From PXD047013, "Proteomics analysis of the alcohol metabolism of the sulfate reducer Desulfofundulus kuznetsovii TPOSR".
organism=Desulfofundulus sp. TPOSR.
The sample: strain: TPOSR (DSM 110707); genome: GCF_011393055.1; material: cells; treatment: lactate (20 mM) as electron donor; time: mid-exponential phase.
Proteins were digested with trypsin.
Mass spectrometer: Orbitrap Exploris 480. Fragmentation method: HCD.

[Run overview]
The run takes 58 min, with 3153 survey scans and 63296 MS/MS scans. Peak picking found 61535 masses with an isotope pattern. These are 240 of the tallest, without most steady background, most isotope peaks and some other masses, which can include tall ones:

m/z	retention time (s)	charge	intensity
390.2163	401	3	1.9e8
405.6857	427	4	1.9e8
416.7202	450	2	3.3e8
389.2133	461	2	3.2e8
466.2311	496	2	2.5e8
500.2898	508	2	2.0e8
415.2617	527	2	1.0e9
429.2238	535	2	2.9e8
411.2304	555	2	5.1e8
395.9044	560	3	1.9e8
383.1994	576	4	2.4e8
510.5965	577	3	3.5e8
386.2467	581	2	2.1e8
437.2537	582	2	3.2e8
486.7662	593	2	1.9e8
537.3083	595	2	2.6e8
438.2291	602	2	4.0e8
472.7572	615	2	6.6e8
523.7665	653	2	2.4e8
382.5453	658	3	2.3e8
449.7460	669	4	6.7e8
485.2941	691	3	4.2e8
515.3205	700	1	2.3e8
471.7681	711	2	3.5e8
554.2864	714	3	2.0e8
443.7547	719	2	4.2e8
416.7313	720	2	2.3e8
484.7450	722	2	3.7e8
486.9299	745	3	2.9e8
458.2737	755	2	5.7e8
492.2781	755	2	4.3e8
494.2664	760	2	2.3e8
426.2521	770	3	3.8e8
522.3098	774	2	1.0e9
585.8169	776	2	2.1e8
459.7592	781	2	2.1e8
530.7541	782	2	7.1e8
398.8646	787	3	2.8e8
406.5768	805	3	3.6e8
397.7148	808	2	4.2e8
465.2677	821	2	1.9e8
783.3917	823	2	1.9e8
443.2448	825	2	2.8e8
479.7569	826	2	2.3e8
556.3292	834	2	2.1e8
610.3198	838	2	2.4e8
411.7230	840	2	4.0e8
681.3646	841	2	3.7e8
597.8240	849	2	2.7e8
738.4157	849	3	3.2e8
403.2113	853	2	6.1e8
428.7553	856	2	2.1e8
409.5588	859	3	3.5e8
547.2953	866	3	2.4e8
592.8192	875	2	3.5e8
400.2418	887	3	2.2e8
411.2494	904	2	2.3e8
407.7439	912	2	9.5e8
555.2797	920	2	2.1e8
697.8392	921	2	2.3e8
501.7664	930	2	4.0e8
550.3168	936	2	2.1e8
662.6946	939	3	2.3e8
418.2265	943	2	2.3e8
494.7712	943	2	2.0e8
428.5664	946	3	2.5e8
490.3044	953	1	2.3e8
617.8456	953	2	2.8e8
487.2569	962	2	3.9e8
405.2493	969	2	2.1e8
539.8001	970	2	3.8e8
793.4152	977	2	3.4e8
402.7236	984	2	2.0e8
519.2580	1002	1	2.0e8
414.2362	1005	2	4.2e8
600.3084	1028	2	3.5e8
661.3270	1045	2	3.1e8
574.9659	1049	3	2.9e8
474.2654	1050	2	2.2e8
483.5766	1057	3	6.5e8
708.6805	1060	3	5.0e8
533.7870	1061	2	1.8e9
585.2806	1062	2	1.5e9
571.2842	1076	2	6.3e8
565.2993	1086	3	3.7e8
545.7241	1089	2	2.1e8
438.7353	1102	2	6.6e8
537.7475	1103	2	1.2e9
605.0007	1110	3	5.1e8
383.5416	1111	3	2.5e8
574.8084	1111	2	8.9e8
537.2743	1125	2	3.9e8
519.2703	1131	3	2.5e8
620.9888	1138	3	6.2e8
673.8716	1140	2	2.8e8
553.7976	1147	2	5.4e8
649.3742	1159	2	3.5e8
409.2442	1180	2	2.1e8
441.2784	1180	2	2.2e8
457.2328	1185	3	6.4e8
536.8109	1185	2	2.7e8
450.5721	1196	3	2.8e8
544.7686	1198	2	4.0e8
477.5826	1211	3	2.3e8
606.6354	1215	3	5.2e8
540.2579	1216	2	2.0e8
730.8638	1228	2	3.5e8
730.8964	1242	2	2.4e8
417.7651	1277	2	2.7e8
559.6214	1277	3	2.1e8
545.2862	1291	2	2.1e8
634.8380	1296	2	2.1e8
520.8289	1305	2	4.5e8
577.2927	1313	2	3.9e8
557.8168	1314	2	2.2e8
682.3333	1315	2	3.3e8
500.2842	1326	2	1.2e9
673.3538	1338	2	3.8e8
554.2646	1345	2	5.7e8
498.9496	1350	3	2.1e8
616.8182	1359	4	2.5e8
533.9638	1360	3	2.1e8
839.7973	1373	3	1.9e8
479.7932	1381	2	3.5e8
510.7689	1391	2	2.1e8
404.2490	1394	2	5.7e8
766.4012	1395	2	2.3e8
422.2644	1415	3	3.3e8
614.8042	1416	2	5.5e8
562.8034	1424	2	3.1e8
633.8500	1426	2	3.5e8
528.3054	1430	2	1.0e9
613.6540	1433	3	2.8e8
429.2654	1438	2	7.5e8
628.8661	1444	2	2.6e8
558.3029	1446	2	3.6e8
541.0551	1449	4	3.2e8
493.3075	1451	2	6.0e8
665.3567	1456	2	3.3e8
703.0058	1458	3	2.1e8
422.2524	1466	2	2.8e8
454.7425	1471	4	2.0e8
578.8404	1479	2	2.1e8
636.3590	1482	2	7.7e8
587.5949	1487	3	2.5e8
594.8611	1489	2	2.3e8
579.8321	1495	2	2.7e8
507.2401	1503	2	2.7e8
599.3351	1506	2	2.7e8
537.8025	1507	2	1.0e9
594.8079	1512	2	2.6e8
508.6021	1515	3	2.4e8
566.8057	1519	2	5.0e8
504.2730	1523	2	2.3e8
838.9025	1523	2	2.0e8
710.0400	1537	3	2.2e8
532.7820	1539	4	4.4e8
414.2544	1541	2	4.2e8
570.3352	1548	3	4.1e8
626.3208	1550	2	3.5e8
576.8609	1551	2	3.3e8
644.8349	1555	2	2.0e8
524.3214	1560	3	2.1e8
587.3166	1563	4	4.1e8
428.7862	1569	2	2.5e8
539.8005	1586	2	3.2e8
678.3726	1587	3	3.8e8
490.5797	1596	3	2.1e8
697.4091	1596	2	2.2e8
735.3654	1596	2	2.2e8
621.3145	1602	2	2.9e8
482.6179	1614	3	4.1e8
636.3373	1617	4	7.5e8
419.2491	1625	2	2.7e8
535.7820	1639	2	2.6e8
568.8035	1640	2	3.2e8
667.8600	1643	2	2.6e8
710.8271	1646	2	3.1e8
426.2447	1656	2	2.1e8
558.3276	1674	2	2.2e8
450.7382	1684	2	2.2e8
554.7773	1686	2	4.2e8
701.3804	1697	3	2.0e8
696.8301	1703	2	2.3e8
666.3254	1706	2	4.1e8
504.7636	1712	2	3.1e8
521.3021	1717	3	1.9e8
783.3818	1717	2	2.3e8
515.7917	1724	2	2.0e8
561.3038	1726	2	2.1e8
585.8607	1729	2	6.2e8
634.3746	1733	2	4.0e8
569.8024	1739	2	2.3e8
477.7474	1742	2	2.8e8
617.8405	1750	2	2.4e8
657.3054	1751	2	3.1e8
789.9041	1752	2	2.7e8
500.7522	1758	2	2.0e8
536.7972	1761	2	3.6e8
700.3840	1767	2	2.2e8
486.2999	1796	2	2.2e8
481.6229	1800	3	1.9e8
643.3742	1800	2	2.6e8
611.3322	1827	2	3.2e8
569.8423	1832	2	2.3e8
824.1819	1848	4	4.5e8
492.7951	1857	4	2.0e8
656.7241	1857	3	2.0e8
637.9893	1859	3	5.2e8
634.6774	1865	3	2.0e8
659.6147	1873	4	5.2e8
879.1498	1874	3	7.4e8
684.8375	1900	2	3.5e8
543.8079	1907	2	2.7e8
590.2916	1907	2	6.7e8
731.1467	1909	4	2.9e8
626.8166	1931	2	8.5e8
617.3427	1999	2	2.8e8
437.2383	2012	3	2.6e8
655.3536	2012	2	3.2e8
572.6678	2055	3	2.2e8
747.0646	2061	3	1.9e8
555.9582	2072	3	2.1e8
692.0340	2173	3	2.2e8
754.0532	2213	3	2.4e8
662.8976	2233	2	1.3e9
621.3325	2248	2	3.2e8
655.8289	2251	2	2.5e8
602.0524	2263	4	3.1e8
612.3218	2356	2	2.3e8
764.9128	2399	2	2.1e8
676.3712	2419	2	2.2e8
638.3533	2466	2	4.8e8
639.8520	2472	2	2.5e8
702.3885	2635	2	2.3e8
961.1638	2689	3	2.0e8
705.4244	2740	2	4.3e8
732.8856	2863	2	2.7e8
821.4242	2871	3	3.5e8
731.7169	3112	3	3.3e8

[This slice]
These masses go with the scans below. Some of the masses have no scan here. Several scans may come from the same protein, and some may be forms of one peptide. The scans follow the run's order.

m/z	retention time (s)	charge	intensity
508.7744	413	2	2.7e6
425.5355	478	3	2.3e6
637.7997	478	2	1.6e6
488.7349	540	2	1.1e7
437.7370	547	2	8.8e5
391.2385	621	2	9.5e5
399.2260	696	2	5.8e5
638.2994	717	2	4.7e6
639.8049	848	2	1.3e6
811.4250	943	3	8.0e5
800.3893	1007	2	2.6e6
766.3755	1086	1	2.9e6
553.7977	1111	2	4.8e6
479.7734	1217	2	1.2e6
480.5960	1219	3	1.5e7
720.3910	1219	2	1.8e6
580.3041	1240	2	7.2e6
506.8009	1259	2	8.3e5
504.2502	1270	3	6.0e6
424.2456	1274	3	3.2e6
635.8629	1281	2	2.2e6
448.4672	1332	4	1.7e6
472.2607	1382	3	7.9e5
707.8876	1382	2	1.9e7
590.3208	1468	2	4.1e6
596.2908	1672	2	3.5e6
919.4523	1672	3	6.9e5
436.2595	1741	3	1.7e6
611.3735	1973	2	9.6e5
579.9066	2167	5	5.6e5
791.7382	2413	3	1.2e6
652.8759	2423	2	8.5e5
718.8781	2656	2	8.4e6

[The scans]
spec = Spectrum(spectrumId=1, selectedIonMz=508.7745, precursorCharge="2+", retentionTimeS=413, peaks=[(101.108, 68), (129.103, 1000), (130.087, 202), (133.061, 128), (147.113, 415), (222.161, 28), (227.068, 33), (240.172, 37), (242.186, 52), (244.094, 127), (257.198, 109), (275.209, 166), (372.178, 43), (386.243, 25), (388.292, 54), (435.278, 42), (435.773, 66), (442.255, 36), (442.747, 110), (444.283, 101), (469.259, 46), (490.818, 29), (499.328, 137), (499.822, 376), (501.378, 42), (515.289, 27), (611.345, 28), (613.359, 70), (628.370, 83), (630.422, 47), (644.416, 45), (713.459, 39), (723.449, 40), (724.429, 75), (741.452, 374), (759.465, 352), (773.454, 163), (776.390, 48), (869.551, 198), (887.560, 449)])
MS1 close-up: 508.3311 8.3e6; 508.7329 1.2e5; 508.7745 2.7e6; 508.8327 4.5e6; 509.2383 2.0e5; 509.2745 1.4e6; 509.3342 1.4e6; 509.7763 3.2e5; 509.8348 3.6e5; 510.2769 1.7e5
Peak assignments: y1 +K 147.113, y2 +K 275.209, y3 +L 388.292, y5 +QQ 644.416, y6 +E 773.454, b2 +DQ 244.094, y1-H2O 129.103, y1-NH3 130.087, y4-NH3 499.328, y7-H2O++ 442.255, y7-NH3++ 442.747, b2-NH3 227.068, imm(K) 101.108
Ranked matches:
- DQEQQLKK (99%)
Probable second peptide in the scan: KKEELLKK, charge 2, m/z 508.33; its peaks: b2 257.198, b3 386.243, y4 501.378, b5 628.370, y5 630.422, b6 741.452, y6 759.465, b7 869.551, y7 887.560

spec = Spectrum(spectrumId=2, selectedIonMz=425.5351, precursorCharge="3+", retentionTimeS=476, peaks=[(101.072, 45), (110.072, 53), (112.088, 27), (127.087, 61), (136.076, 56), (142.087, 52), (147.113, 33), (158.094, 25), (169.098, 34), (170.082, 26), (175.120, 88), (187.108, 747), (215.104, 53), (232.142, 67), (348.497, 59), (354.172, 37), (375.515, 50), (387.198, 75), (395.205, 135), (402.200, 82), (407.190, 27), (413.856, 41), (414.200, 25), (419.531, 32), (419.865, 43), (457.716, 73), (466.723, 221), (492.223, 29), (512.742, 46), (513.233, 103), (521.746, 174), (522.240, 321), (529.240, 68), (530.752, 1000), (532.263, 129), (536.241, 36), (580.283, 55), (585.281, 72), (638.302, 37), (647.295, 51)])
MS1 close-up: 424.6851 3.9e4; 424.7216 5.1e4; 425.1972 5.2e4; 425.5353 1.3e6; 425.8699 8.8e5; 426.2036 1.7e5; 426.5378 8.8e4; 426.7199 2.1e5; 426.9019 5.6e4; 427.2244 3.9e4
Peak assignments: y1 +R 175.120, y2 +G 232.142, y3 +Y 395.205, y4 +H 532.263, y5 +D 647.295, y6++ +R 402.200, y7++ +E 466.723, y8++ +Q 530.752, y8+++ 354.172, y9++ +V 580.283, b2 +DV 215.104, b8++ 522.240, y1-NH3 158.094, y7-H2O++ 457.716, y8-H2O++ 521.746, b8-H2O++ 513.233, a2 187.108, parent-H2O+++ 419.531, parent-NH3+++ 419.865, int(QERD) 529.240, imm(Q) 101.072, imm(H) 110.072, imm(R-NH3) 112.088, imm(Y) 136.076
Ranked matches:
- DVQERDHYGR (99%)

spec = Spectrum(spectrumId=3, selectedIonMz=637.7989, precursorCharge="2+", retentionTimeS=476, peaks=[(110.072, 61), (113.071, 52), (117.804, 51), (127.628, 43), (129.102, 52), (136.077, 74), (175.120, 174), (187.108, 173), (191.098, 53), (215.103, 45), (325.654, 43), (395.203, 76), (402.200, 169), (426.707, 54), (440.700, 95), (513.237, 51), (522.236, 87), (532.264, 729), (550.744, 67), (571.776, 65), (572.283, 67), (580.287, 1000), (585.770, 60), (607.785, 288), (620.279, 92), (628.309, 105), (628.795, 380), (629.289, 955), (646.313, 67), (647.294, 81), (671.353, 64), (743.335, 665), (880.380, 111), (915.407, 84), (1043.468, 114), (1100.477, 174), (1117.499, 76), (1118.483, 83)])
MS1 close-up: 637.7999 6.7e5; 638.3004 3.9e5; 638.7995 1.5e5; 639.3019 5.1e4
Same neutral mass as scan 2, at another charge and at about the same time. Recurring here: scan 2's b2, b8++, y1, y3, y4, y5, y6++ and y9++.
Peak assignments: y1 +R 175.120, y3 +YG 395.203, y4 +H 532.264, y5 +D 647.294, y6++ +R 402.200, y9++ +VQE 580.287, b2 +DV 215.103, b5 +QER 628.309, b6 +D 743.335, b7++ +H 440.700, b8 +Y 1043.468, b8++ 522.236, b9 +G 1100.477, b9++ 550.744, y7-NH3 915.407, y9-NH3++ 571.776, a2 187.108, parent-H2O++ 628.795, parent-NH3++ 629.289, imm(H) 110.072, imm(Y) 136.077, y9-NH3++ 13C 572.283
Ranked matches:
- DVQERDHYGR (99%)

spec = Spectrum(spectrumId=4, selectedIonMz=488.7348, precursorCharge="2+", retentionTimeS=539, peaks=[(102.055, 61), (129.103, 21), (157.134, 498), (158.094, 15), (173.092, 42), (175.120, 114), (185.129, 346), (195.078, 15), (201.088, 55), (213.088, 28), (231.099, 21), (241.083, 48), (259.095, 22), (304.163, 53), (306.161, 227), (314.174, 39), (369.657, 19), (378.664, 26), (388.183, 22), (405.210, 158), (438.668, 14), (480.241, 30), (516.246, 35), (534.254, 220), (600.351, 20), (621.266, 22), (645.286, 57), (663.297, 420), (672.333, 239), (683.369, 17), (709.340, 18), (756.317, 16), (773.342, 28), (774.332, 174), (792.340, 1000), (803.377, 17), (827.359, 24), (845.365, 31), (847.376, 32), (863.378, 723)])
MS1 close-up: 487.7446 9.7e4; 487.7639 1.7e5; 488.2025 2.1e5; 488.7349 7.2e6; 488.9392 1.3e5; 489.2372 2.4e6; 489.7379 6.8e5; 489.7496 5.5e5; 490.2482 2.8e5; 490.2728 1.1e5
Peak assignments: y1 +R 175.120, y2 +E 304.163, y3 +T 405.210, y4 +E 534.254, y5 +E 663.297, y6 +E 792.340, y7 +A 863.378, b2 +LA 185.129, b3 +E 314.174, y1-NH3 158.094, y3-NH3 388.183, y4-H2O 516.246, y5-H2O 645.286, y6-H2O 774.332, y7-H2O 845.365, a2 157.134, int(AE-CO) 173.092, int(AE) 201.088, int(ET-H2O) 213.088, int(ET) 231.099, int(EE-H2O) 241.083, int(EE) 259.095, imm(E) 102.055
Ranked matches:
- LAEEETER (99%)

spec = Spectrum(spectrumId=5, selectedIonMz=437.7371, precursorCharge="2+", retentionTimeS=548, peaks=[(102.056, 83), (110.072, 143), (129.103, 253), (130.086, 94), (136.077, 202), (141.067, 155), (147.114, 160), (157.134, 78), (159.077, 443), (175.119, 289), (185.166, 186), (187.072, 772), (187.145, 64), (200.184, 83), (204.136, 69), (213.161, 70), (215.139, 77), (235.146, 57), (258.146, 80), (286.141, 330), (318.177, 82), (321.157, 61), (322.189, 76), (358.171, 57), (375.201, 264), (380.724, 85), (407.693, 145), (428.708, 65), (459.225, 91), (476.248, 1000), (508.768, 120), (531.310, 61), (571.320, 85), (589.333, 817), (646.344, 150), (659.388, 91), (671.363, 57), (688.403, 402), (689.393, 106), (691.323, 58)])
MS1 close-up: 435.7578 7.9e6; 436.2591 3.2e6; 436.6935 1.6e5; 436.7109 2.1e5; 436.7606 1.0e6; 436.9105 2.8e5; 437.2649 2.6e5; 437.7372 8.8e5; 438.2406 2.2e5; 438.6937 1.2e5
Peak assignments: y1 +K 147.114, y2 +G 204.136, y3 +N 318.177, y4 +G 375.201, y5 +T 476.248, y6 +I 589.333, y7 +V 688.403, b2 +GE 187.072, b3 +V 286.141, y1-H2O 129.103, y1-NH3 130.086, y4-NH3 358.171, y5-NH3 459.225, y6-H2O 571.320, a2 159.077, a3 258.146, int(VI-CO) 185.166, int(IT-CO) 187.145, int(VI) 213.161, int(IT) 215.139, imm(E) 102.056
Ranked matches:
- GEVITGNGK (99%)

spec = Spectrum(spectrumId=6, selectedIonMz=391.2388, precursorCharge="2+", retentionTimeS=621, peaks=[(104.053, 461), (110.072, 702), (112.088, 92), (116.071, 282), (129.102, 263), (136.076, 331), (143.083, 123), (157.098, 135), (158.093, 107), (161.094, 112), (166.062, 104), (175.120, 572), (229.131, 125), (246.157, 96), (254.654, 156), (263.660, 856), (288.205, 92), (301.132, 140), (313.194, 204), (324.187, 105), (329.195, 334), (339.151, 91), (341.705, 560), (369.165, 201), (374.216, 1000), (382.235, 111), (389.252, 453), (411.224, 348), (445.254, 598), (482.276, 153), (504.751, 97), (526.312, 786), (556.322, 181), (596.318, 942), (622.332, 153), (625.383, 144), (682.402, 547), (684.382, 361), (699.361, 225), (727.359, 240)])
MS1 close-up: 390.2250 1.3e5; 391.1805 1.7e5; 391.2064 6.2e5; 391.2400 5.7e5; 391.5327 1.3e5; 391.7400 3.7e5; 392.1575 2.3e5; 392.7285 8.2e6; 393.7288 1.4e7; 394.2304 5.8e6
Peak assignments: y1 +R 175.120, y2 +L 288.205, y3 +T 389.252, y4 +H 526.312, y4++ 263.660, y5 +V 625.383, y5++ 313.194, y6 +G 682.402, y6++ 341.705, b2 +VG 157.098, y1-NH3 158.093, y4-H2O++ 254.654, a2 129.102, parent-H2O++ 382.235, imm(H) 110.072, imm(R-NH3) 112.088
Ranked matches:
- VGVHTLR (99%)

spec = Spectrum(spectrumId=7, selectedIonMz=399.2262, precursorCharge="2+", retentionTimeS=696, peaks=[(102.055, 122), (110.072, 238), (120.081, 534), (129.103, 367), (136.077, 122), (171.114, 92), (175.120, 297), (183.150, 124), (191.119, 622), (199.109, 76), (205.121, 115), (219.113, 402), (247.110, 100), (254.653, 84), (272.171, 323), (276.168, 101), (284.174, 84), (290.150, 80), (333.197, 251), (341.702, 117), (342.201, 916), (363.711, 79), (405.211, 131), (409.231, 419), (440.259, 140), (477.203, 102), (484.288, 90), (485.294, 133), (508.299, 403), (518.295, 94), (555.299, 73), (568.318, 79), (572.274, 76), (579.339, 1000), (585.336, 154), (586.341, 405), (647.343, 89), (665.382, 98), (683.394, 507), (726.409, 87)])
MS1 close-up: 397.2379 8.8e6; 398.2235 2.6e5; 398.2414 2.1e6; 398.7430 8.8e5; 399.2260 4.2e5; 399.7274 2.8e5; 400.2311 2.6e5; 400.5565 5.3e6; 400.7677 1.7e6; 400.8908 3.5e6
Peak assignments: y1 +R 175.120, y2 +P 272.171, y3 +H 409.231, y4 +V 508.299, y4++ 254.653, y5 +A 579.339, y6 +F 726.409, y6++ 363.711, b2 +AF 219.113, b3 +A 290.150, a2 191.119, int(AV) 171.114, imm(H) 110.072, imm(F) 120.081
Ranked matches:
- AFAVHPR (99%)

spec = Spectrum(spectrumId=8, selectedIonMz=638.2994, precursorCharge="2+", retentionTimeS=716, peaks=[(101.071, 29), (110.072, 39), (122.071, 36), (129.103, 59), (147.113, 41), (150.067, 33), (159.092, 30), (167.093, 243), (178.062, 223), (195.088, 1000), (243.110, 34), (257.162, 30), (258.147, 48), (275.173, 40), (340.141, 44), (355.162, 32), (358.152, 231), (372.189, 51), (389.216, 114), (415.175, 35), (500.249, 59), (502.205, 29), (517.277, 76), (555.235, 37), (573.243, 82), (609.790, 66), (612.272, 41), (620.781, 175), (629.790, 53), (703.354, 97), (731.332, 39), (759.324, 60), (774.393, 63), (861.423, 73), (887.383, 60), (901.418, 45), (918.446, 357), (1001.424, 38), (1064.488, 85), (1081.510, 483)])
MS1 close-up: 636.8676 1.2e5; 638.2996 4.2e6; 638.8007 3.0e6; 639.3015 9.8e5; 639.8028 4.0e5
Peak assignments: y1 +K 147.113, y2 +Q 275.173, y3 +N 389.216, y4 +Q 517.277, y5 +W 703.354, y6 +A 774.393, y7 +S 861.423, y8 +G 918.446, y9 +Y 1081.510, y10++ +H 609.790, b2 +GH 195.088, b3 +Y 358.152, b4 +G 415.175, b5 +S 502.205, b6 +A 573.243, b7 +W 759.324, b8 +Q 887.383, b9 +N 1001.424, y1-H2O 129.103, y2-H2O 257.162, y2-NH3 258.147, y3-NH3 372.189, y4-NH3 500.249, y8-NH3 901.418, y9-NH3 1064.488, b3-H2O 340.141, b6-H2O 555.235, a2 167.093, a7 731.332, parent-NH3++ 629.790, int(QN) 243.110, imm(Q) 101.071, imm(H) 110.072, imm(W) 159.092
Ranked matches:
- GHYGSAWQNQK (99%)

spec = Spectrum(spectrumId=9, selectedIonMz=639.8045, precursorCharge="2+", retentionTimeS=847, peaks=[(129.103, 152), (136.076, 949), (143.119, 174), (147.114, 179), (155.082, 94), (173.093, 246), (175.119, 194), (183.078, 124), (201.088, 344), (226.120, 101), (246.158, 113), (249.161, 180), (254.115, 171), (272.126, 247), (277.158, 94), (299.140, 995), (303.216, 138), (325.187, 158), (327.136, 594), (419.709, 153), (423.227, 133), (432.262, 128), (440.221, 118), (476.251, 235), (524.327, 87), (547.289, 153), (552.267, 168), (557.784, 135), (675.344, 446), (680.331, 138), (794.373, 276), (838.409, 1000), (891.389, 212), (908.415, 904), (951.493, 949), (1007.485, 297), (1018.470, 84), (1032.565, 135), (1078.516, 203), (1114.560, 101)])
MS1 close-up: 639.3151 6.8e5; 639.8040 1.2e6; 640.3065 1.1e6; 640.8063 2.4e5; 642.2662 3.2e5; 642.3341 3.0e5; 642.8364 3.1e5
Peak assignments: y1 +K 147.114, y3 +FE 423.227, y4 +E 552.267, y5 +Q 680.331, y6 +N 794.373, y7 +N 908.415, y8 +V 1007.485, y9 +A 1078.516, b2 +EA 201.088, b3 +A 272.126, y1-H2O 129.103, y7-NH3 891.389, b2-H2O 183.078, b3-H2O 254.115, a2 173.093
Ranked matches:
- EAAVNNQEFEK (99%)

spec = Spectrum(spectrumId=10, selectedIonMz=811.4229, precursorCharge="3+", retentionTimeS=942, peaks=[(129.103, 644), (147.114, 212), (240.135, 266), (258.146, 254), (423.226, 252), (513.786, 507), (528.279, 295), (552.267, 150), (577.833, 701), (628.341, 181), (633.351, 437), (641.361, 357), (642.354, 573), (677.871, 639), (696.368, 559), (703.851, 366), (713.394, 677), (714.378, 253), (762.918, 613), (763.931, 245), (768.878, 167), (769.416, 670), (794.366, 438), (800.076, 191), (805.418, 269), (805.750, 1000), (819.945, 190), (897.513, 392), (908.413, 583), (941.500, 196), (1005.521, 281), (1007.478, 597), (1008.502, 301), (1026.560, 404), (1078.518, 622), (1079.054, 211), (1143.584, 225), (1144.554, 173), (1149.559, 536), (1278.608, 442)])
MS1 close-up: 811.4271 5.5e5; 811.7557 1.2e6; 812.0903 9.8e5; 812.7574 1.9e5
Relative to scan 9, the neutral mass is about 1153.65 Da heavier. The peaks in common include scan 9's y1, y3, y4, y6, y7, y8 and y9.
Peak assignments: y1 +K 147.114, y3 +FE 423.226, y4 +E 552.267, y6 +NQ 794.366, y7 +N 908.413, y8 +V 1007.478, y9 +A 1078.518, y10 +A 1149.559, y11 +E 1278.608, y12++ +K 703.851, b4 528.279, b5 +I 641.361, b6 +Q 769.416, b7 +K 897.513, b8 +E 1026.560, b8++ 513.786, b9++ +K 577.833, b10++ +E 642.354, b11++ +A 677.871, b12++ +A 713.394, b13++ +V 762.918, b14++ +N 819.945, b17++ +NQE 1005.521, b18++ +F 1079.054, b19++ +E 1143.584, y1-H2O 129.103, y2-H2O 258.146, y17-H2O++ 1008.502, b10-H2O++ 633.351, parent-H2O+++ 805.418, parent-NH3+++ 805.750
Ranked matches:
- RIEEIQKEKEAAVNNQEFEK (99%)

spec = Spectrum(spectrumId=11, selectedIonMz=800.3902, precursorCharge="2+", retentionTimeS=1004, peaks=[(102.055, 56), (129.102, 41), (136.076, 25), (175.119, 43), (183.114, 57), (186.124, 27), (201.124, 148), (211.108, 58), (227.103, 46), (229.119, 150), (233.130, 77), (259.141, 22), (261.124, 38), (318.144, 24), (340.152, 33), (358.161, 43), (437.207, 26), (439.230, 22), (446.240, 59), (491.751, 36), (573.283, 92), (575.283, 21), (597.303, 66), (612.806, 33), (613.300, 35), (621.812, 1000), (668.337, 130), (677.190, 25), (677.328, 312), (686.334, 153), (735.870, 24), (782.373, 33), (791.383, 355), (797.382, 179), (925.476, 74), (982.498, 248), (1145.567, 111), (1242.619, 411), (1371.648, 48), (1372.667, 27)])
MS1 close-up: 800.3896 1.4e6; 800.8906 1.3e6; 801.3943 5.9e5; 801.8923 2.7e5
Peak assignments: y1 +R 175.119, y3 +YT 439.230, y5 +SA 597.303, y6 +A 668.337, y7 +E 797.382, y8 +K 925.476, y9 +G 982.498, y9++ 491.751, y10 +Y 1145.567, y10++ 573.283, y11 +P 1242.619, y11++ 621.812, y12 +E 1371.648, y12++ 686.334, y13++ +V 735.870, b2 +EV 229.119, b3 +E 358.161, y2-NH3 259.141, y11-H2O++ 612.806, y11-NH3++ 613.300, y12-H2O++ 677.328, b2-H2O 211.108, b3-H2O 340.152, b4-H2O 437.207, a1 102.055, a2 201.124, parent-H2O++ 791.383, int(GK) 186.124, int(EP) 227.103, int(PY-CO) 233.130, int(PY) 261.124, int(PYG) 318.144, int(PYGK) 446.240, int(PYGKE) 575.283, imm(Y) 136.076
Ranked matches:
- EVEPYGKEASAYTR (99%)

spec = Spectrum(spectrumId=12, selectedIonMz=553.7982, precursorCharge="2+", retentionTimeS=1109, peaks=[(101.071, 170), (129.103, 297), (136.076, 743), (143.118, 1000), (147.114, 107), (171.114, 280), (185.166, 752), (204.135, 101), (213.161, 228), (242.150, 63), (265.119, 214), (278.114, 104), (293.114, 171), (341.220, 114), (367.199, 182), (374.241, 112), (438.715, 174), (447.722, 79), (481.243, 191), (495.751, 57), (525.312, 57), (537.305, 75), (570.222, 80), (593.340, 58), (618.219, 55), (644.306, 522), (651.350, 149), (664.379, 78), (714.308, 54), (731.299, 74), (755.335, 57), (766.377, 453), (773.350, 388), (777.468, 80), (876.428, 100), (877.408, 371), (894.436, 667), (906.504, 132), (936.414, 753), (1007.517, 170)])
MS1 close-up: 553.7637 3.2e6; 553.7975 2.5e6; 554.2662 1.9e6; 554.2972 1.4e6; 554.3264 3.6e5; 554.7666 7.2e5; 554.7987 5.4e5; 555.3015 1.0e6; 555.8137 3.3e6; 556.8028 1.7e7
Peak assignments: y1 +K 147.114, y3 +NL 374.241, y4 +Y 537.305, y5 +N 651.350, y6 +D 766.377, y7 +Q 894.436, y7++ 447.722, y8 +L 1007.517, b2 +VL 213.161, b3 +Q 341.220, y1-H2O 129.103, y7-H2O 876.428, y7-NH3 877.408, y7-H2O++ 438.715, y8-NH3++ 495.751, a2 185.166, int(LQ) 242.150, int(NY) 278.114, imm(Q) 101.071, imm(Y) 136.076
Ranked matches:
- VLQDNYNLK (99%)

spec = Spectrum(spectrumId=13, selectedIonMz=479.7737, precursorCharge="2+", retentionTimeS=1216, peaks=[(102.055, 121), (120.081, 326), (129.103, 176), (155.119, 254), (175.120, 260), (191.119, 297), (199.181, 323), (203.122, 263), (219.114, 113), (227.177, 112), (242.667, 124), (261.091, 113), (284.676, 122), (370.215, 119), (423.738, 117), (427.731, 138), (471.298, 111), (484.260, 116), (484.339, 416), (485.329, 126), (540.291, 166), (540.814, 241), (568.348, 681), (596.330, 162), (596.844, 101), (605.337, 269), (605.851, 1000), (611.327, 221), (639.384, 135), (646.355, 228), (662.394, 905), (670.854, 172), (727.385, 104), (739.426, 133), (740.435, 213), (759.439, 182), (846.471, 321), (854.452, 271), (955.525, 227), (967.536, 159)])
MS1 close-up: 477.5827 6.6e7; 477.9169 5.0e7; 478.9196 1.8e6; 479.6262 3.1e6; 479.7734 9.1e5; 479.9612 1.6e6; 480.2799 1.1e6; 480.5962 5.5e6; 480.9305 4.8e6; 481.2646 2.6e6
Peak assignments: y4 471.298, y5 +P 568.348, y5++ 284.676, y6 +A 639.384, y7 +T 740.435, b2 +AF 219.114, y1-H2O 129.103, a2 191.119, imm(F) 120.081
Ranked matches:
- AFTAPPNLK (99%)
Probable second peptide in the scan: VMELLDKAHVER, charge 3, m/z 480.60; its peaks: y1 175.120, y4 540.291, y5 611.327, y6 739.426, y7 854.452, y8 967.536

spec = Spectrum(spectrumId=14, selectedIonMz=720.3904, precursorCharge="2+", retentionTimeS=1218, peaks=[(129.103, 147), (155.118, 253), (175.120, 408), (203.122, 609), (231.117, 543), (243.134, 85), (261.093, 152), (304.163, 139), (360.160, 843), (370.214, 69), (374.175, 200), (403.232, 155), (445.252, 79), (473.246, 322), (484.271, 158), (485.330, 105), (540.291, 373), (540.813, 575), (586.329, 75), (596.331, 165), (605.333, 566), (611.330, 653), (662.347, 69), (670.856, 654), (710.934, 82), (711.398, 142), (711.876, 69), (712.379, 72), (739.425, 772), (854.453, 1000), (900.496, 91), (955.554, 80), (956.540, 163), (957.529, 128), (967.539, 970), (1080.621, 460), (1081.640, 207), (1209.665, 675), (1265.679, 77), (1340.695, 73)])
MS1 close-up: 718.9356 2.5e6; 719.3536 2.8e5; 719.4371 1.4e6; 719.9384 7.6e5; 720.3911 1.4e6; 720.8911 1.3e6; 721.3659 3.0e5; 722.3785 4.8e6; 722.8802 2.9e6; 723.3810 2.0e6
Peak assignments: y1 +R 175.120, y2 +E 304.163, y3 +V 403.232, y4 +H 540.291, y5 +A 611.330, y6 +K 739.425, y6++ 370.214, y7 +D 854.453, y8 +L 967.539, y8++ 484.271, y9 +L 1080.621, y9++ 540.813, y10 +E 1209.665, y10++ 605.333, y11 +M 1340.695, y11++ 670.856, b2 +VM 231.117, b3 +E 360.160, b4 +L 473.246, b5 +L 586.329, b8 +DKA 900.496, y10-H2O++ 596.331, y11-NH3++ 662.347, a2 203.122, a4 445.252, parent-NH3++ 711.876, int(EL) 243.134, int(ME) 261.093, int(MEL) 374.175, parent-NH3++ 13C 712.379
Ranked matches:
- VMELLDKAHVER (99%)

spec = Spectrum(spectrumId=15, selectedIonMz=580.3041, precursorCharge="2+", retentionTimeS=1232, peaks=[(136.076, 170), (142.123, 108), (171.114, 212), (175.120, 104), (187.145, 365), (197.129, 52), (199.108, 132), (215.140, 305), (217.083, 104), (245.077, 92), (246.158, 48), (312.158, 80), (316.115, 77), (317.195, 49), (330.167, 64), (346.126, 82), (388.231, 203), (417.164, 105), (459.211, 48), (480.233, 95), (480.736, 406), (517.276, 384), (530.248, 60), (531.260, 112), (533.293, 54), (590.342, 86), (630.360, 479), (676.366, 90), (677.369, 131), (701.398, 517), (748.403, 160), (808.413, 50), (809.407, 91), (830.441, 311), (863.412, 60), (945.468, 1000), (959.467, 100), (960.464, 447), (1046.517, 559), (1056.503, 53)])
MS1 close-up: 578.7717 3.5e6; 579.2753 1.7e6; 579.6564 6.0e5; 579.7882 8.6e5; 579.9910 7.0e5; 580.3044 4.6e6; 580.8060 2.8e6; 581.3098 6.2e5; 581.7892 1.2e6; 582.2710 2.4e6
Peak assignments: y1 +R 175.120, y2 +A 246.158, y3 +A 317.195, y4 +A 388.231, y5 +E 517.276, y6 +L 630.360, y7 +A 701.398, y8 +E 830.441, y9 +D 945.468, y10 +T 1046.517, b2 +IT 215.140, b3 +D 330.167, b4 +E 459.211, b5 +A 530.248, b2-H2O 197.129, b3-H2O 312.158, a2 187.145, int(TD) 217.083, int(DE) 245.077, int(DEA) 316.115, int(TDE) 346.126, int(TDEA) 417.164
Ranked matches:
- ITDEALEAAAR (99%)

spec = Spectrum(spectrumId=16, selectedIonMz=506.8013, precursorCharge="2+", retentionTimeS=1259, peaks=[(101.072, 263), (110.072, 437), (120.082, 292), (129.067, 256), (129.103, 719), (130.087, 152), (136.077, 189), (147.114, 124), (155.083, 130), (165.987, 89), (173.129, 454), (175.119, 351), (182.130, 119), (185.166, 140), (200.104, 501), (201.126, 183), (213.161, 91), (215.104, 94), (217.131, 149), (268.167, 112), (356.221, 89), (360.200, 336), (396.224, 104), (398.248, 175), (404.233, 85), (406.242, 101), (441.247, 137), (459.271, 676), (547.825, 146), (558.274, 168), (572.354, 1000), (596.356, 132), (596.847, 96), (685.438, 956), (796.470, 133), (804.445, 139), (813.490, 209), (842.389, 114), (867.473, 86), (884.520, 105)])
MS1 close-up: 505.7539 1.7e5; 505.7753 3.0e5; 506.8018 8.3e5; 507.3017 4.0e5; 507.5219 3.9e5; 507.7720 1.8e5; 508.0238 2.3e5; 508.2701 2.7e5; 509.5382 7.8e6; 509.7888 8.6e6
Peak assignments: y1 +R 175.119, y3 +AN 360.200, y4 +V 459.271, y5 +L 572.354, y6 +I 685.438, y7 +Q 813.490, b2 +GA 129.067, b3 +A 200.104, b5 +QI 441.247, y7-NH3 796.470, a2 101.072, int(LV-CO) 185.166, int(LV) 213.161
Ranked matches:
- GAAQILVANR (99%)

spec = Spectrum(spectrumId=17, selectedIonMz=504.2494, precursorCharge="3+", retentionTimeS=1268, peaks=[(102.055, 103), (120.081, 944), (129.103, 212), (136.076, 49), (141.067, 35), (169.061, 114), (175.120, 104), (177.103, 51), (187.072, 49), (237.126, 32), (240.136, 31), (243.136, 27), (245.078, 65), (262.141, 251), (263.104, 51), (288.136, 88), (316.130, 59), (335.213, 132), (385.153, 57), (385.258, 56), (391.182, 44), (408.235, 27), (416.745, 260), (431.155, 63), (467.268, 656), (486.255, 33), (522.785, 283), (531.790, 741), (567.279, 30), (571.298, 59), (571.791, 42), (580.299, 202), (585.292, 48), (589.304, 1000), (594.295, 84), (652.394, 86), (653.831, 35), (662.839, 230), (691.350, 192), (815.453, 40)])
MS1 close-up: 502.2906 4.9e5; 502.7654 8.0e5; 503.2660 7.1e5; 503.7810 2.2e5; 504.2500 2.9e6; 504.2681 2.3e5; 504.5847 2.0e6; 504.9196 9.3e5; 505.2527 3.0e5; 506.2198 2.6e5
Peak assignments: y1 +R 175.120, y3 +PL 385.258, y6++ +GAR 335.213, y7++ +Y 416.745, y8++ +T 467.268, y9++ +E 531.790, y10++ +D 589.304, y11++ +F 662.839, y12++ +G 691.350, b2 +EG 187.072, y6-NH3 652.394, y7-NH3 815.453, y7-NH3++ 408.235, y9-H2O++ 522.785, y10-H2O++ 580.299, y11-H2O++ 653.831, b2-H2O 169.061, b3-H2O 316.130, b4-H2O 431.155, a1 102.055, int(DE) 245.078, int(FD) 263.104, imm(F) 120.081, imm(Y) 136.076
Ranked matches:
- EGFDETYGARPLR (99%)

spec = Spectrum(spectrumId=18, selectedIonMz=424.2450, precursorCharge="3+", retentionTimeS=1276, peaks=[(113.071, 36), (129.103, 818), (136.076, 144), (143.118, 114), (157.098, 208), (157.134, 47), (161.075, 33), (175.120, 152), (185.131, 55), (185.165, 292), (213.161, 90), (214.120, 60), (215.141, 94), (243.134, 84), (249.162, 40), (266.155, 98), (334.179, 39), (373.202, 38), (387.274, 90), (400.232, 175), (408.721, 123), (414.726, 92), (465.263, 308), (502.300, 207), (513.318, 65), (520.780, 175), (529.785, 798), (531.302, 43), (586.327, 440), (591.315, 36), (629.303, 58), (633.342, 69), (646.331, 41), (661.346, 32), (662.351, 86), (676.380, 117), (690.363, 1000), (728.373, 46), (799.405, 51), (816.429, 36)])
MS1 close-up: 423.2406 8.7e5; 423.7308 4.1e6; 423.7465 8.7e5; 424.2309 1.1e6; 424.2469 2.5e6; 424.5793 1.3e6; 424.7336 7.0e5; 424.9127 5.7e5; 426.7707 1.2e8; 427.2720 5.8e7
Peak assignments: y1 +R 175.120, y4 +EAR 531.302, y4++ 266.155, y5 +D 646.331, y6++ +V 373.202, y7 +A 816.429, y7++ 408.721, y8++ +L 465.263, y9++ +E 529.785, y10++ +L 586.327, b2 +VL 213.161, y5-NH3 629.303, y6-NH3 728.373, y7-NH3 799.405, y9-H2O++ 520.780, a2 185.165, int(LE-CO) 215.141, int(LE) 243.134
Ranked matches:
- VLELAVDEARR (99%)
Probable second peptide in the scan: GVGMDIVR, charge 2, m/z 423.73; its peaks: b2 157.098, b3 214.120, y3 387.274, y4 502.300, y5 633.342, y6 690.363

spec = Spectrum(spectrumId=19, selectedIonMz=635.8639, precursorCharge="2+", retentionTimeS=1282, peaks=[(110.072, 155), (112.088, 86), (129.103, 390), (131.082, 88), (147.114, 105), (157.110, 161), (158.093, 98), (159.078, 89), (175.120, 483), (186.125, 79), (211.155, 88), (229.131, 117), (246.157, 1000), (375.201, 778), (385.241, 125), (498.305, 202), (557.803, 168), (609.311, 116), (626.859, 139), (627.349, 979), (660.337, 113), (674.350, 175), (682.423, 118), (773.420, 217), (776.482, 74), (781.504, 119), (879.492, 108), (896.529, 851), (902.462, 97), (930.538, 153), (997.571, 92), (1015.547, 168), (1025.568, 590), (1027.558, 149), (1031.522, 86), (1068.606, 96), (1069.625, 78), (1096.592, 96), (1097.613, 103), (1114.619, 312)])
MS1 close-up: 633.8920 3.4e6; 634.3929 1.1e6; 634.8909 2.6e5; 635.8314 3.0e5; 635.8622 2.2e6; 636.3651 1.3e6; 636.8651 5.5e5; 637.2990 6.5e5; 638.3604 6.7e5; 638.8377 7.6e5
Peak assignments: y1 +R 175.120, y2 +A 246.157, y3 +E 375.201, y6 +AVD 660.337, y7 +L 773.420, y8 +E 902.462, y9 +L 1015.547, y10 +V 1114.619, b4 498.305, b6 +LA 682.423, b7 +V 781.504, b8 +D 896.529, b9 +E 1025.568, b10 +A 1096.592, y1-H2O 157.110, y1-NH3 158.093, y2-NH3 229.131, b8-NH3 879.492, a9 997.571, a10 1068.606, parent-H2O++ 626.859, parent-NH3++ 627.349, imm(R-NH3) 112.088
Ranked matches:
- RVLELAVDEAR (99%)

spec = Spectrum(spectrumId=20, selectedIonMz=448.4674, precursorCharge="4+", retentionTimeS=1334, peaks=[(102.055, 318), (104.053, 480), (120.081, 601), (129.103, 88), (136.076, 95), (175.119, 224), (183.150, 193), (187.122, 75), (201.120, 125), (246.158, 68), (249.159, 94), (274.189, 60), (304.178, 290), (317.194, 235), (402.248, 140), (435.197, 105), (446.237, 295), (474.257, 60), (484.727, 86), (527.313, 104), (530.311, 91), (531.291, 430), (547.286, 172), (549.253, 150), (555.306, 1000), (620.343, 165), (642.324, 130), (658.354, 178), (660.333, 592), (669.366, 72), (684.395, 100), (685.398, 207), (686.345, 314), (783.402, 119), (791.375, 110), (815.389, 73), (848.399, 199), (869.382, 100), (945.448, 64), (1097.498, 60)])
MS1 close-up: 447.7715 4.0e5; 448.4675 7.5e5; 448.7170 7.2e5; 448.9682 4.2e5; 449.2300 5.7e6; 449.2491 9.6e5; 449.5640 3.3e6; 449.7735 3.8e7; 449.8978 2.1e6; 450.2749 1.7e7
Peak assignments: y1 +R 175.119, y2 +A 246.158, y3 +A 317.194, y4 +E 446.237, y5 +T 547.286, b7 869.382, b7++ 435.197, b8++ +V 484.727, b9 +E 1097.498, b9++ 549.253, imm(E) 102.055, imm(M) 104.053, imm(F) 120.081
Ranked matches:
- MKEHDVEVEFTEAAR (99%)
Probable second peptide in the scan: RFPPGMEEQVR, charge 3, m/z 449.23; its peaks: y2 274.189, b2 304.178, y3 402.248, y4 531.291, b5 555.306, y5 660.333, b6 686.345, y6 791.375, b7 815.389, y7 848.399, y8 945.448

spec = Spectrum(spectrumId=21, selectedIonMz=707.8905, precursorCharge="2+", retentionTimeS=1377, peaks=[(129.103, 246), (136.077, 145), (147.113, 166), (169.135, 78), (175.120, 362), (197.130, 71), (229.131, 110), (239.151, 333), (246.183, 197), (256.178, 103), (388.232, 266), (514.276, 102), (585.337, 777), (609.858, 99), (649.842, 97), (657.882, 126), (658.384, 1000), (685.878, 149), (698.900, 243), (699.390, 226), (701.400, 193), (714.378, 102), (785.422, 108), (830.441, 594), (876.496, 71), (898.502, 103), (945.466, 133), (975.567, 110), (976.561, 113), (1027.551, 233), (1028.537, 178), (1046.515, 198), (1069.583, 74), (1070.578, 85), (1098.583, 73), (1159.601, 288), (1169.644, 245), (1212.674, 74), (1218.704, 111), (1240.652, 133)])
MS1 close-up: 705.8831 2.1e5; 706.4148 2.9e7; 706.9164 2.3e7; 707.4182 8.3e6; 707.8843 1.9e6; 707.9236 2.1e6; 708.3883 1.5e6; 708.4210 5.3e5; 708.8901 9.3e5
Against scan 15, this peptide measures about 255.17 Da heavier. Recurring here: scan 15's y1, y4, y7, y8, y9 and y10. Moved by the same mass: that scan's b3 to 585.337 (b5 here), b4 to 714.378 (b6 here), b5 to 785.422 (b7 here).
Peak assignments: y1 +R 175.120, y4 +AAA 388.232, y7 +ALE 701.400, y8 +E 830.441, y9 +D 945.466, y10 +T 1046.515, y11 +I 1159.601, b2 +VR 256.178, b5 +ITD 585.337, b6 +E 714.378, b7 +A 785.422, b8 +L 898.502, b9 +E 1027.551, b9++ 514.276, b10 +A 1098.583, b12 +AA 1240.652, y2-NH3 229.131, y12-NH3++ 649.842, b2-NH3 239.151
Ranked matches:
- VRITDEALEAAAR (99%)

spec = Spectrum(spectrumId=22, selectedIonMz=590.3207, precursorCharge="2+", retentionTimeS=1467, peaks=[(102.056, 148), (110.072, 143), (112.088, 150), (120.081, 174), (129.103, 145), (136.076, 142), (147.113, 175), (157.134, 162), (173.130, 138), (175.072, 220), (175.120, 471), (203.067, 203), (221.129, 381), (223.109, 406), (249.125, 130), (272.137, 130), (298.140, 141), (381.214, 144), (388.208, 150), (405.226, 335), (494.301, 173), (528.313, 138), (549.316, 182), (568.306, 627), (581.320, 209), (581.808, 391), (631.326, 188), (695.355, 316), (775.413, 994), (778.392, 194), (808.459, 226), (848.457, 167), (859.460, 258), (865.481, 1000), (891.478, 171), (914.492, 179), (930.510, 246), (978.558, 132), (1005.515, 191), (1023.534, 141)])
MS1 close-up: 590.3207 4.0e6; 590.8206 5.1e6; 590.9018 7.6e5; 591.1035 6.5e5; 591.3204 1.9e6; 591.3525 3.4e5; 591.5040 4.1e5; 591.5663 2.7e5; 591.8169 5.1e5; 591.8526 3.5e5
Peak assignments: y1 +R 175.120, y4 +FLN 549.316, y6 +PE 775.413, y6++ 388.208, b2 +TF 249.125, b3 +R 405.226, b5 +PE 631.326, b6 +F 778.392, b7 +L 891.478, b8 +N 1005.515, y2-NH3 272.137, y7-NH3 914.492, a2 221.129, parent-H2O++ 581.320, parent-NH3++ 581.808, imm(E) 102.056, imm(R-NH3) 112.088, imm(F) 120.081
Ranked matches:
- TFRPEFLNR (99%)

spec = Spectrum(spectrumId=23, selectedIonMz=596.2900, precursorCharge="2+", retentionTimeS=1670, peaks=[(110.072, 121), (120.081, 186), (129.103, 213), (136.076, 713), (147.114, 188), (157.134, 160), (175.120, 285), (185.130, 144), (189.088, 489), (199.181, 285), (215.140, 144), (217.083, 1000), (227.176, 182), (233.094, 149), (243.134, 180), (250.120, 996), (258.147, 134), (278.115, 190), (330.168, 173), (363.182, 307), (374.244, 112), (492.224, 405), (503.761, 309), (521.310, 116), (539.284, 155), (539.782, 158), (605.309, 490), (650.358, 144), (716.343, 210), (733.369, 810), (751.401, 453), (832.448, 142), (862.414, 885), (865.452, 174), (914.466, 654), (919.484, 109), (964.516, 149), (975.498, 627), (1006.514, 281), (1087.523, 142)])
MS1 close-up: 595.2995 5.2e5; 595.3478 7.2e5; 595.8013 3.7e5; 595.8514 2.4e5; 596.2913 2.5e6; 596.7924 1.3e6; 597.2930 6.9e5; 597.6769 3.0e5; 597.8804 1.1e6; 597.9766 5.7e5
Peak assignments: y1 +K 147.114, y3 +VQ 374.244, y4 +F 521.310, y5 +E 650.358, y6 +T 751.401, y7 +Y 914.466, b2 +NY 278.115, y1-H2O 129.103, y2-NH3 258.147, a2 250.120, imm(F) 120.081, imm(Y) 136.076
Ranked matches:
- NYYTEFVQK (98%)

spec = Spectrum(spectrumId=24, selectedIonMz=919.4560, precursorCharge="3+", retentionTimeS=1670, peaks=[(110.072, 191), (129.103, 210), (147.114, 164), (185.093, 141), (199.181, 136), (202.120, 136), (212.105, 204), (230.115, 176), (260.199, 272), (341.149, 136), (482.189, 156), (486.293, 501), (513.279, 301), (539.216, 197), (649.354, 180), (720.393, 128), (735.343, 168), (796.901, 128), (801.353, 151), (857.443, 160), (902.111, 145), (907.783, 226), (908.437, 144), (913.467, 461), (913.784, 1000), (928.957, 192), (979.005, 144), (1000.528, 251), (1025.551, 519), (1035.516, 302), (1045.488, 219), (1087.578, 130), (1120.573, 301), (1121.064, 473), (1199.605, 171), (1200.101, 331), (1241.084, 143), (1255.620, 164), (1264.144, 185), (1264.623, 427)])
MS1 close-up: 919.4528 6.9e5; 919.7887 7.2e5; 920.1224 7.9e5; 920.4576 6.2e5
Peak assignments: y1 +K 147.114, y2 +L 260.199, y4 +PE 486.293, y5 +Y 649.354, y6 +A 720.393, y7 +H 857.443, y9 +PA 1025.551, y9++ 513.279, y14++ 796.901, y16++ +YT 928.957, y18++ +NV 1035.516, y20++ +GI 1120.573, y22++ +GT 1199.605, y23++ +E 1264.144, b2 +QT 230.115, y1-H2O 129.103, y23-NH3++ 1255.620, b2-H2O 212.105, b3-H2O 341.149, b10-H2O 1045.488, b14-H2O++ 735.343, b15-NH3++ 801.353, a2 202.120, parent-H2O+++ 913.467, parent-NH3+++ 913.784, imm(H) 110.072, y22++ 13C 1200.101
Ranked matches:
- QTEGTGINVYTHGEMLPAHAYPELK (99%)

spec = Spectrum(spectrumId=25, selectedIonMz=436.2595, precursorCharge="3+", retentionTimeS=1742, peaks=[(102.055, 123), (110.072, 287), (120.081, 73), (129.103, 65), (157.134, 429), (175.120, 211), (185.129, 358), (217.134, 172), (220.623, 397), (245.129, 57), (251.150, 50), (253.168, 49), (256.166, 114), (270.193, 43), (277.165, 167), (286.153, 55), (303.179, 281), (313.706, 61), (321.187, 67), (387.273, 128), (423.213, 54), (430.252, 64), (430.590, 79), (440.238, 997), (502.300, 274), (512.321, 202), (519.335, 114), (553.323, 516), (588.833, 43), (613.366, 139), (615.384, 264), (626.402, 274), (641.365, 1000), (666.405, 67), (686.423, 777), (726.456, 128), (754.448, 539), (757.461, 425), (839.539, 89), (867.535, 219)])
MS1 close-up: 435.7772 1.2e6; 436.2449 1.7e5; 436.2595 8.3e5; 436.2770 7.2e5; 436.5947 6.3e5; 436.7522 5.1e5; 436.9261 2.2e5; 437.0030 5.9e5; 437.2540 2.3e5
Peak assignments: y1 +R 175.120, y2 +Q 303.179, y3 +H 440.238, y3++ 220.623, y4 +L 553.323, y4++ 277.165, y5 +I 666.405, b2 +LR 270.193, b4 +LE 512.321, b5 +E 641.365, b5++ 321.187, b6 +I 754.448, b7 +L 867.535, y2-NH3 286.153, y3-NH3 423.213, y9-NH3++ 588.833, b2-NH3 253.168, a5 613.366, a6 726.456, a7 839.539, parent-H2O+++ 430.252, int(LH) 251.150, imm(E) 102.055, imm(H) 110.072, parent-H2O+++ 13C 430.590
Ranked matches:
- LRLEEILHQR (99%)

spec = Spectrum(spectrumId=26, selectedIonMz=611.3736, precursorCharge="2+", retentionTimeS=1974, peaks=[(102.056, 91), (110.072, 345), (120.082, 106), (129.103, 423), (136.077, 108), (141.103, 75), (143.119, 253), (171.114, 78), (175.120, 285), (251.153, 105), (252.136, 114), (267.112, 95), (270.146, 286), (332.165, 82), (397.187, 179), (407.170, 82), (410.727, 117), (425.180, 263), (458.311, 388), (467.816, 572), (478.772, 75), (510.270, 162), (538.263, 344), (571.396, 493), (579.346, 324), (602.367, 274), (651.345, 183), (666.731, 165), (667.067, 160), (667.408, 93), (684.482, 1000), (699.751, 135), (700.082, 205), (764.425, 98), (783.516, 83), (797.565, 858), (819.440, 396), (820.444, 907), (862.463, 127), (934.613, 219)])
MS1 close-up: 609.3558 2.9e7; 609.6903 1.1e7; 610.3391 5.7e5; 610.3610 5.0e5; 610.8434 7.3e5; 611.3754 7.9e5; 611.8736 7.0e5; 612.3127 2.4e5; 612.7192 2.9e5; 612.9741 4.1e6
Peak assignments: y1 +R 175.120, y4 +GLI 458.311, y5 +L 571.396, y6 +L 684.482, y7 +L 797.565, y8 +H 934.613, y8++ 467.816, b4 425.180, b5 +L 538.263, b6 +L 651.345, b7 +L 764.425, b4-H2O 407.170, a4 397.187, a5 510.270, parent-H2O++ 602.367, int(LG-CO) 143.119, int(LG) 171.114, int(HL) 251.153, int(EH) 267.112, imm(E) 102.056, imm(H) 110.072
Ranked matches:
- GTEHLLLGLIR (99%)

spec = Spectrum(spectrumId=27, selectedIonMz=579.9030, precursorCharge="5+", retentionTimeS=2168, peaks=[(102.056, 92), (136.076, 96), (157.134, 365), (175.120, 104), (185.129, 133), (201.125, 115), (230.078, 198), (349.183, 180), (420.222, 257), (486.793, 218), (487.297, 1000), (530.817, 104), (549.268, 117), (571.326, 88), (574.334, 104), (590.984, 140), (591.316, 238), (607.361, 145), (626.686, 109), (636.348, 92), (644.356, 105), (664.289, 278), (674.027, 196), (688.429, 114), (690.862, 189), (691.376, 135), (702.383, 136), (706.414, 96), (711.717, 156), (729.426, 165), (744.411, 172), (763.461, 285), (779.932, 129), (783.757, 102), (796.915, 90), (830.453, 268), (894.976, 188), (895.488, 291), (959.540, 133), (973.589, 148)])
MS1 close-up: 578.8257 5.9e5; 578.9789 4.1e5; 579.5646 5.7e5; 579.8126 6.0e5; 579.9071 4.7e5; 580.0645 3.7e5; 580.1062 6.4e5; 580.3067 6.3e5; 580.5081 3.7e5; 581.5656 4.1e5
Peak assignments: y1 +R 175.120, y3 +SS 349.183, y4 +A 420.222, y5 +E 549.268, y6 +D 664.289, b2 +LS 201.125, b11++ 690.862, b13++ +PD 796.915, b17+++ 674.027, b18+++ +L 711.717, imm(E) 102.056, imm(Y) 136.076
Ranked matches:
- LSDRYITDRFLPDKAIDLVDEASSR (90%)

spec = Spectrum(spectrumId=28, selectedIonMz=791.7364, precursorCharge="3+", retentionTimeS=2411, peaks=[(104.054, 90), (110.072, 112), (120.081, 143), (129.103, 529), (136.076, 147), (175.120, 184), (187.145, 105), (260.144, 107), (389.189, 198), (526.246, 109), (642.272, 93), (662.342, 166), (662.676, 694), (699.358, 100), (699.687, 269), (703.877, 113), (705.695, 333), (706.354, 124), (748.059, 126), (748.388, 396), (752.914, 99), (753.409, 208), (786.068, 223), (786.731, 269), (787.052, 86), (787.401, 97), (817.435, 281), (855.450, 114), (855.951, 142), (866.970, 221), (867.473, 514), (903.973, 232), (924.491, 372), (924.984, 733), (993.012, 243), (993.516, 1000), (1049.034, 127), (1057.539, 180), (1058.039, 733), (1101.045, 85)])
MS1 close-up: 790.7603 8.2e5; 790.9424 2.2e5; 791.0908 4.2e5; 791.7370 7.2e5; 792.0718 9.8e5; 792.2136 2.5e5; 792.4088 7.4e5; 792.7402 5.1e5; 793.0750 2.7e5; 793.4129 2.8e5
Peak assignments: y1 +R 175.120, y13++ 752.914, y14++ +E 817.435, y15++ +V 866.970, y16++ +D 924.491, y17++ +H 993.012, y17+++ 662.342, y18++ +E 1057.539, y19+++ +K 748.059, b2 +MK 260.144, b3 +E 389.189, b4 +H 526.246, parent-NH3+++ 786.068, imm(M) 104.054, imm(H) 110.072, imm(F) 120.081
Ranked matches:
- MKEHDVEVEFTEAAREILAR (90%)

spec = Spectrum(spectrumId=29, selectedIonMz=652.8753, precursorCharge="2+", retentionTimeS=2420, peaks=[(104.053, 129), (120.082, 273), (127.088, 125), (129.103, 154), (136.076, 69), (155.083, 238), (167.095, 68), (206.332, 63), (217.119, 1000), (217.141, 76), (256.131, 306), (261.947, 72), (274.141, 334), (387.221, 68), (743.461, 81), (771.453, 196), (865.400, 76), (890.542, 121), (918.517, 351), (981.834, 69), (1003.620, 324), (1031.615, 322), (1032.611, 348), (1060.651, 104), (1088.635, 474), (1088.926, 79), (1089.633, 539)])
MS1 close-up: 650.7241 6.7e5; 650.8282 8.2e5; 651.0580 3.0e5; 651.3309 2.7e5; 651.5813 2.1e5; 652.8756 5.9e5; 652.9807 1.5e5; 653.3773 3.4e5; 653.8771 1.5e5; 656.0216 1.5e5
Peak assignments: y2 +PT 217.119, y3 +G 274.141, y4 +L 387.221, b7 771.453, b8 +F 918.517, b9 +L 1031.615, b10 +G 1088.635, y3-H2O 256.131, a7 743.461, int(GP-CO) 127.088, int(GP) 155.083, imm(F) 120.082, b9 13C 1032.611, b10 13C 1089.633
Ranked matches:
- RPIGSFIFLGPT (85%)

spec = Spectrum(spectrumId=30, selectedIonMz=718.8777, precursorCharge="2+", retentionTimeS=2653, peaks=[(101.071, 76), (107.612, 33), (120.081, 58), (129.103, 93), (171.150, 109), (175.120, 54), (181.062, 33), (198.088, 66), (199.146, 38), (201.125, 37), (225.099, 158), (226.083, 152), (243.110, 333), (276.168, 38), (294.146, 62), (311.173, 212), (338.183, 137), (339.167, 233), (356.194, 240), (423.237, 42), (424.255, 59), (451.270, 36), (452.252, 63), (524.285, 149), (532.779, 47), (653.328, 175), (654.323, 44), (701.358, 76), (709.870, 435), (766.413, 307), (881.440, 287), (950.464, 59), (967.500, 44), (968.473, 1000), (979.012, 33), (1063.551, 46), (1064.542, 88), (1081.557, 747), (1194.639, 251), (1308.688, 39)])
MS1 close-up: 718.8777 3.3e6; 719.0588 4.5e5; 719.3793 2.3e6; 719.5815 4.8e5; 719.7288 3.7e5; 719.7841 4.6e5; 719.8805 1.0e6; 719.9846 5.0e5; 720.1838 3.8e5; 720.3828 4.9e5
Peak assignments: y1 +R 175.120, y2 +T 276.168, y3 +F 423.237, y4 +T 524.285, y5 +E 653.328, y6 +L 766.413, y7 +D 881.440, y8 +S 968.473, y9 +L 1081.557, y10 +I 1194.639, y11 +N 1308.688, b2 +QN 243.110, b3 +I 356.194, y8-H2O 950.464, y9-H2O 1063.551, b2-H2O 225.099, b2-NH3 226.083, b3-H2O 338.183, b3-NH3 339.167, b4-H2O 451.270, b4-NH3 452.252, a1 101.071, parent-H2O++ 709.870, int(LS) 201.125, imm(F) 120.081
Ranked matches:
- QNILSDLETFTR (99%)

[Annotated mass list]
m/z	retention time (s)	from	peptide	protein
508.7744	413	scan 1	DQEQQLKK	ATP-dependent Clp protease ATP-binding subunit ClpC (A0A1M6JZ95)
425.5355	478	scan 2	DVQERDHYGR	Micrococcal nuclease (A0A1M6GQK2)
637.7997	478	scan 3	DVQERDHYGR	Micrococcal nuclease (A0A1M6GQK2)
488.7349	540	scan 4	LAEEETER	ATP-dependent Clp protease ATP-binding subunit ClpC (A0A1M6JZ95)
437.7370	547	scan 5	GEVITGNGK	Sigma-B regulation protein RsbU (Phosphoserine phosphatase) (A0A1M6M1P5)
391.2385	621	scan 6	VGVHTLR	ATP-dependent Clp protease ATP-binding subunit ClpC (A0A1M6JZ95)
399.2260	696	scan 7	AFAVHPR	aroE
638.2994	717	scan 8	GHYGSAWQNQK	hcp
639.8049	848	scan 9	EAAVNNQEFEK	ATP-dependent Clp protease ATP-binding subunit ClpC (A0A1M6JZ95)
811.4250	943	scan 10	RIEEIQKEKEAAVNNQEFEK	ATP-dependent Clp protease ATP-binding subunit ClpC (A0A1M6JZ95)
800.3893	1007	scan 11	EVEPYGKEASAYTR	Micrococcal nuclease (A0A1M6GQK2)
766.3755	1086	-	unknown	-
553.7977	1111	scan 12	VLQDNYNLK	hcp
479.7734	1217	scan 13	AFTAPPNLK	ATP-dependent Clp protease ATP-binding subunit ClpC (A0A1M6JZ95)
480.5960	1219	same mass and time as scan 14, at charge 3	VMELLDKAHVER	hcp
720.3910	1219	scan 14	VMELLDKAHVER	hcp
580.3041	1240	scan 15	ITDEALEAAAR	ATP-dependent Clp protease ATP-binding subunit ClpC (A0A1M6JZ95)
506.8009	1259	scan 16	GAAQILVANR	a variant or close relative of aroE
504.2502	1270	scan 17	EGFDETYGARPLR	ATP-dependent Clp protease ATP-binding subunit ClpC (A0A1M6JZ95)
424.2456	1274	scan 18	VLELAVDEARR	ATP-dependent Clp protease ATP-binding subunit ClpC (A0A1M6JZ95)
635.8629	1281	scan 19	RVLELAVDEAR	ATP-dependent Clp protease ATP-binding subunit ClpC (A0A1M6JZ95)
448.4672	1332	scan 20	MKEHDVEVEFTEAAR	ATP-dependent Clp protease ATP-binding subunit ClpC (A0A1M6JZ95)
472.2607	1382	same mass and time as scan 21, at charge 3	VRITDEALEAAAR	ATP-dependent Clp protease ATP-binding subunit ClpC (A0A1M6JZ95)
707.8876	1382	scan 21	VRITDEALEAAAR	ATP-dependent Clp protease ATP-binding subunit ClpC (A0A1M6JZ95)
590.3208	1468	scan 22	TFRPEFLNR	ATP-dependent Clp protease ATP-binding subunit ClpC (A0A1M6JZ95)
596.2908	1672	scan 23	NYYTEFVQK	hcp
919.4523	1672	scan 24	QTEGTGINVYTHGEMLPAHAYPELK	hcp
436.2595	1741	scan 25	LRLEEILHQR	ATP-dependent Clp protease ATP-binding subunit ClpC (A0A1M6JZ95)
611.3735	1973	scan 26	GTEHLLLGLIR	ATP-dependent Clp protease ATP-binding subunit ClpC (A0A1M6JZ95)
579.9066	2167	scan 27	LSDRYITDRFLPDKAIDLVDEASSR	ATP-dependent Clp protease ATP-binding subunit ClpC (A0A1M6JZ95)
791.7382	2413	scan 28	MKEHDVEVEFTEAAREILAR	ATP-dependent Clp protease ATP-binding subunit ClpC (A0A1M6JZ95)
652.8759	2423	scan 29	RPIGSFIFLGPT	ATP-dependent Clp protease ATP-binding subunit ClpC (A0A1M6JZ95)
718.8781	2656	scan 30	QNILSDLETFTR	a variant or close relative of Sigma-B regulation protein RsbU (Phosphoserine phosphatase) (A0A1M6M1P5)

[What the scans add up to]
- Scans 1, 4, 6, 9, 10, 13, 15, 17, 18, 19, 20, 21, 22, 25, 26, 27, 28 and 29: 18 peptides of ATP-dependent Clp protease ATP-binding subunit ClpC (SAMN02745219_02750, A0A1M6JZ95, Desulfofundulus thermosubterraneus). These scans cover residues 30-40, 87-98, 369-406, 411-419, 424-443, 449-456, 496-503, 505-514, 541-552, 665-671, 702-710 and 740-772 of its 828 residues.
- Scans 2, 3 and 11: 2 peptides of Micrococcal nuclease (SAMN02745219_01789, A0A1M6GQK2, Desulfofundulus thermosubterraneus). These scans cover residues 103-116 and 129-138 of its 261 residues.
- Scans 5 and 30: 2 peptides of Sigma-B regulation protein RsbU (Phosphoserine phosphatase) (SAMN02745219_03302, A0A1M6M1P5, Desulfofundulus thermosubterraneus) or of its close relatives.
- Scans 7 and 16: 2 peptides of Shikimate dehydrogenase (NADP(+)) (aroE, A0A1M6GF23, Desulfofundulus thermosubterraneus) or of its close relatives.
- Scans 8, 12, 14, 23 and 24: 5 peptides of Hydroxylamine reductase (hcp, A0A1M6IQ41, Desulfofundulus thermosubterraneus). These scans cover residues 94-105, 140-164, 171-181, 291-299 and 405-413 of its 428 residues.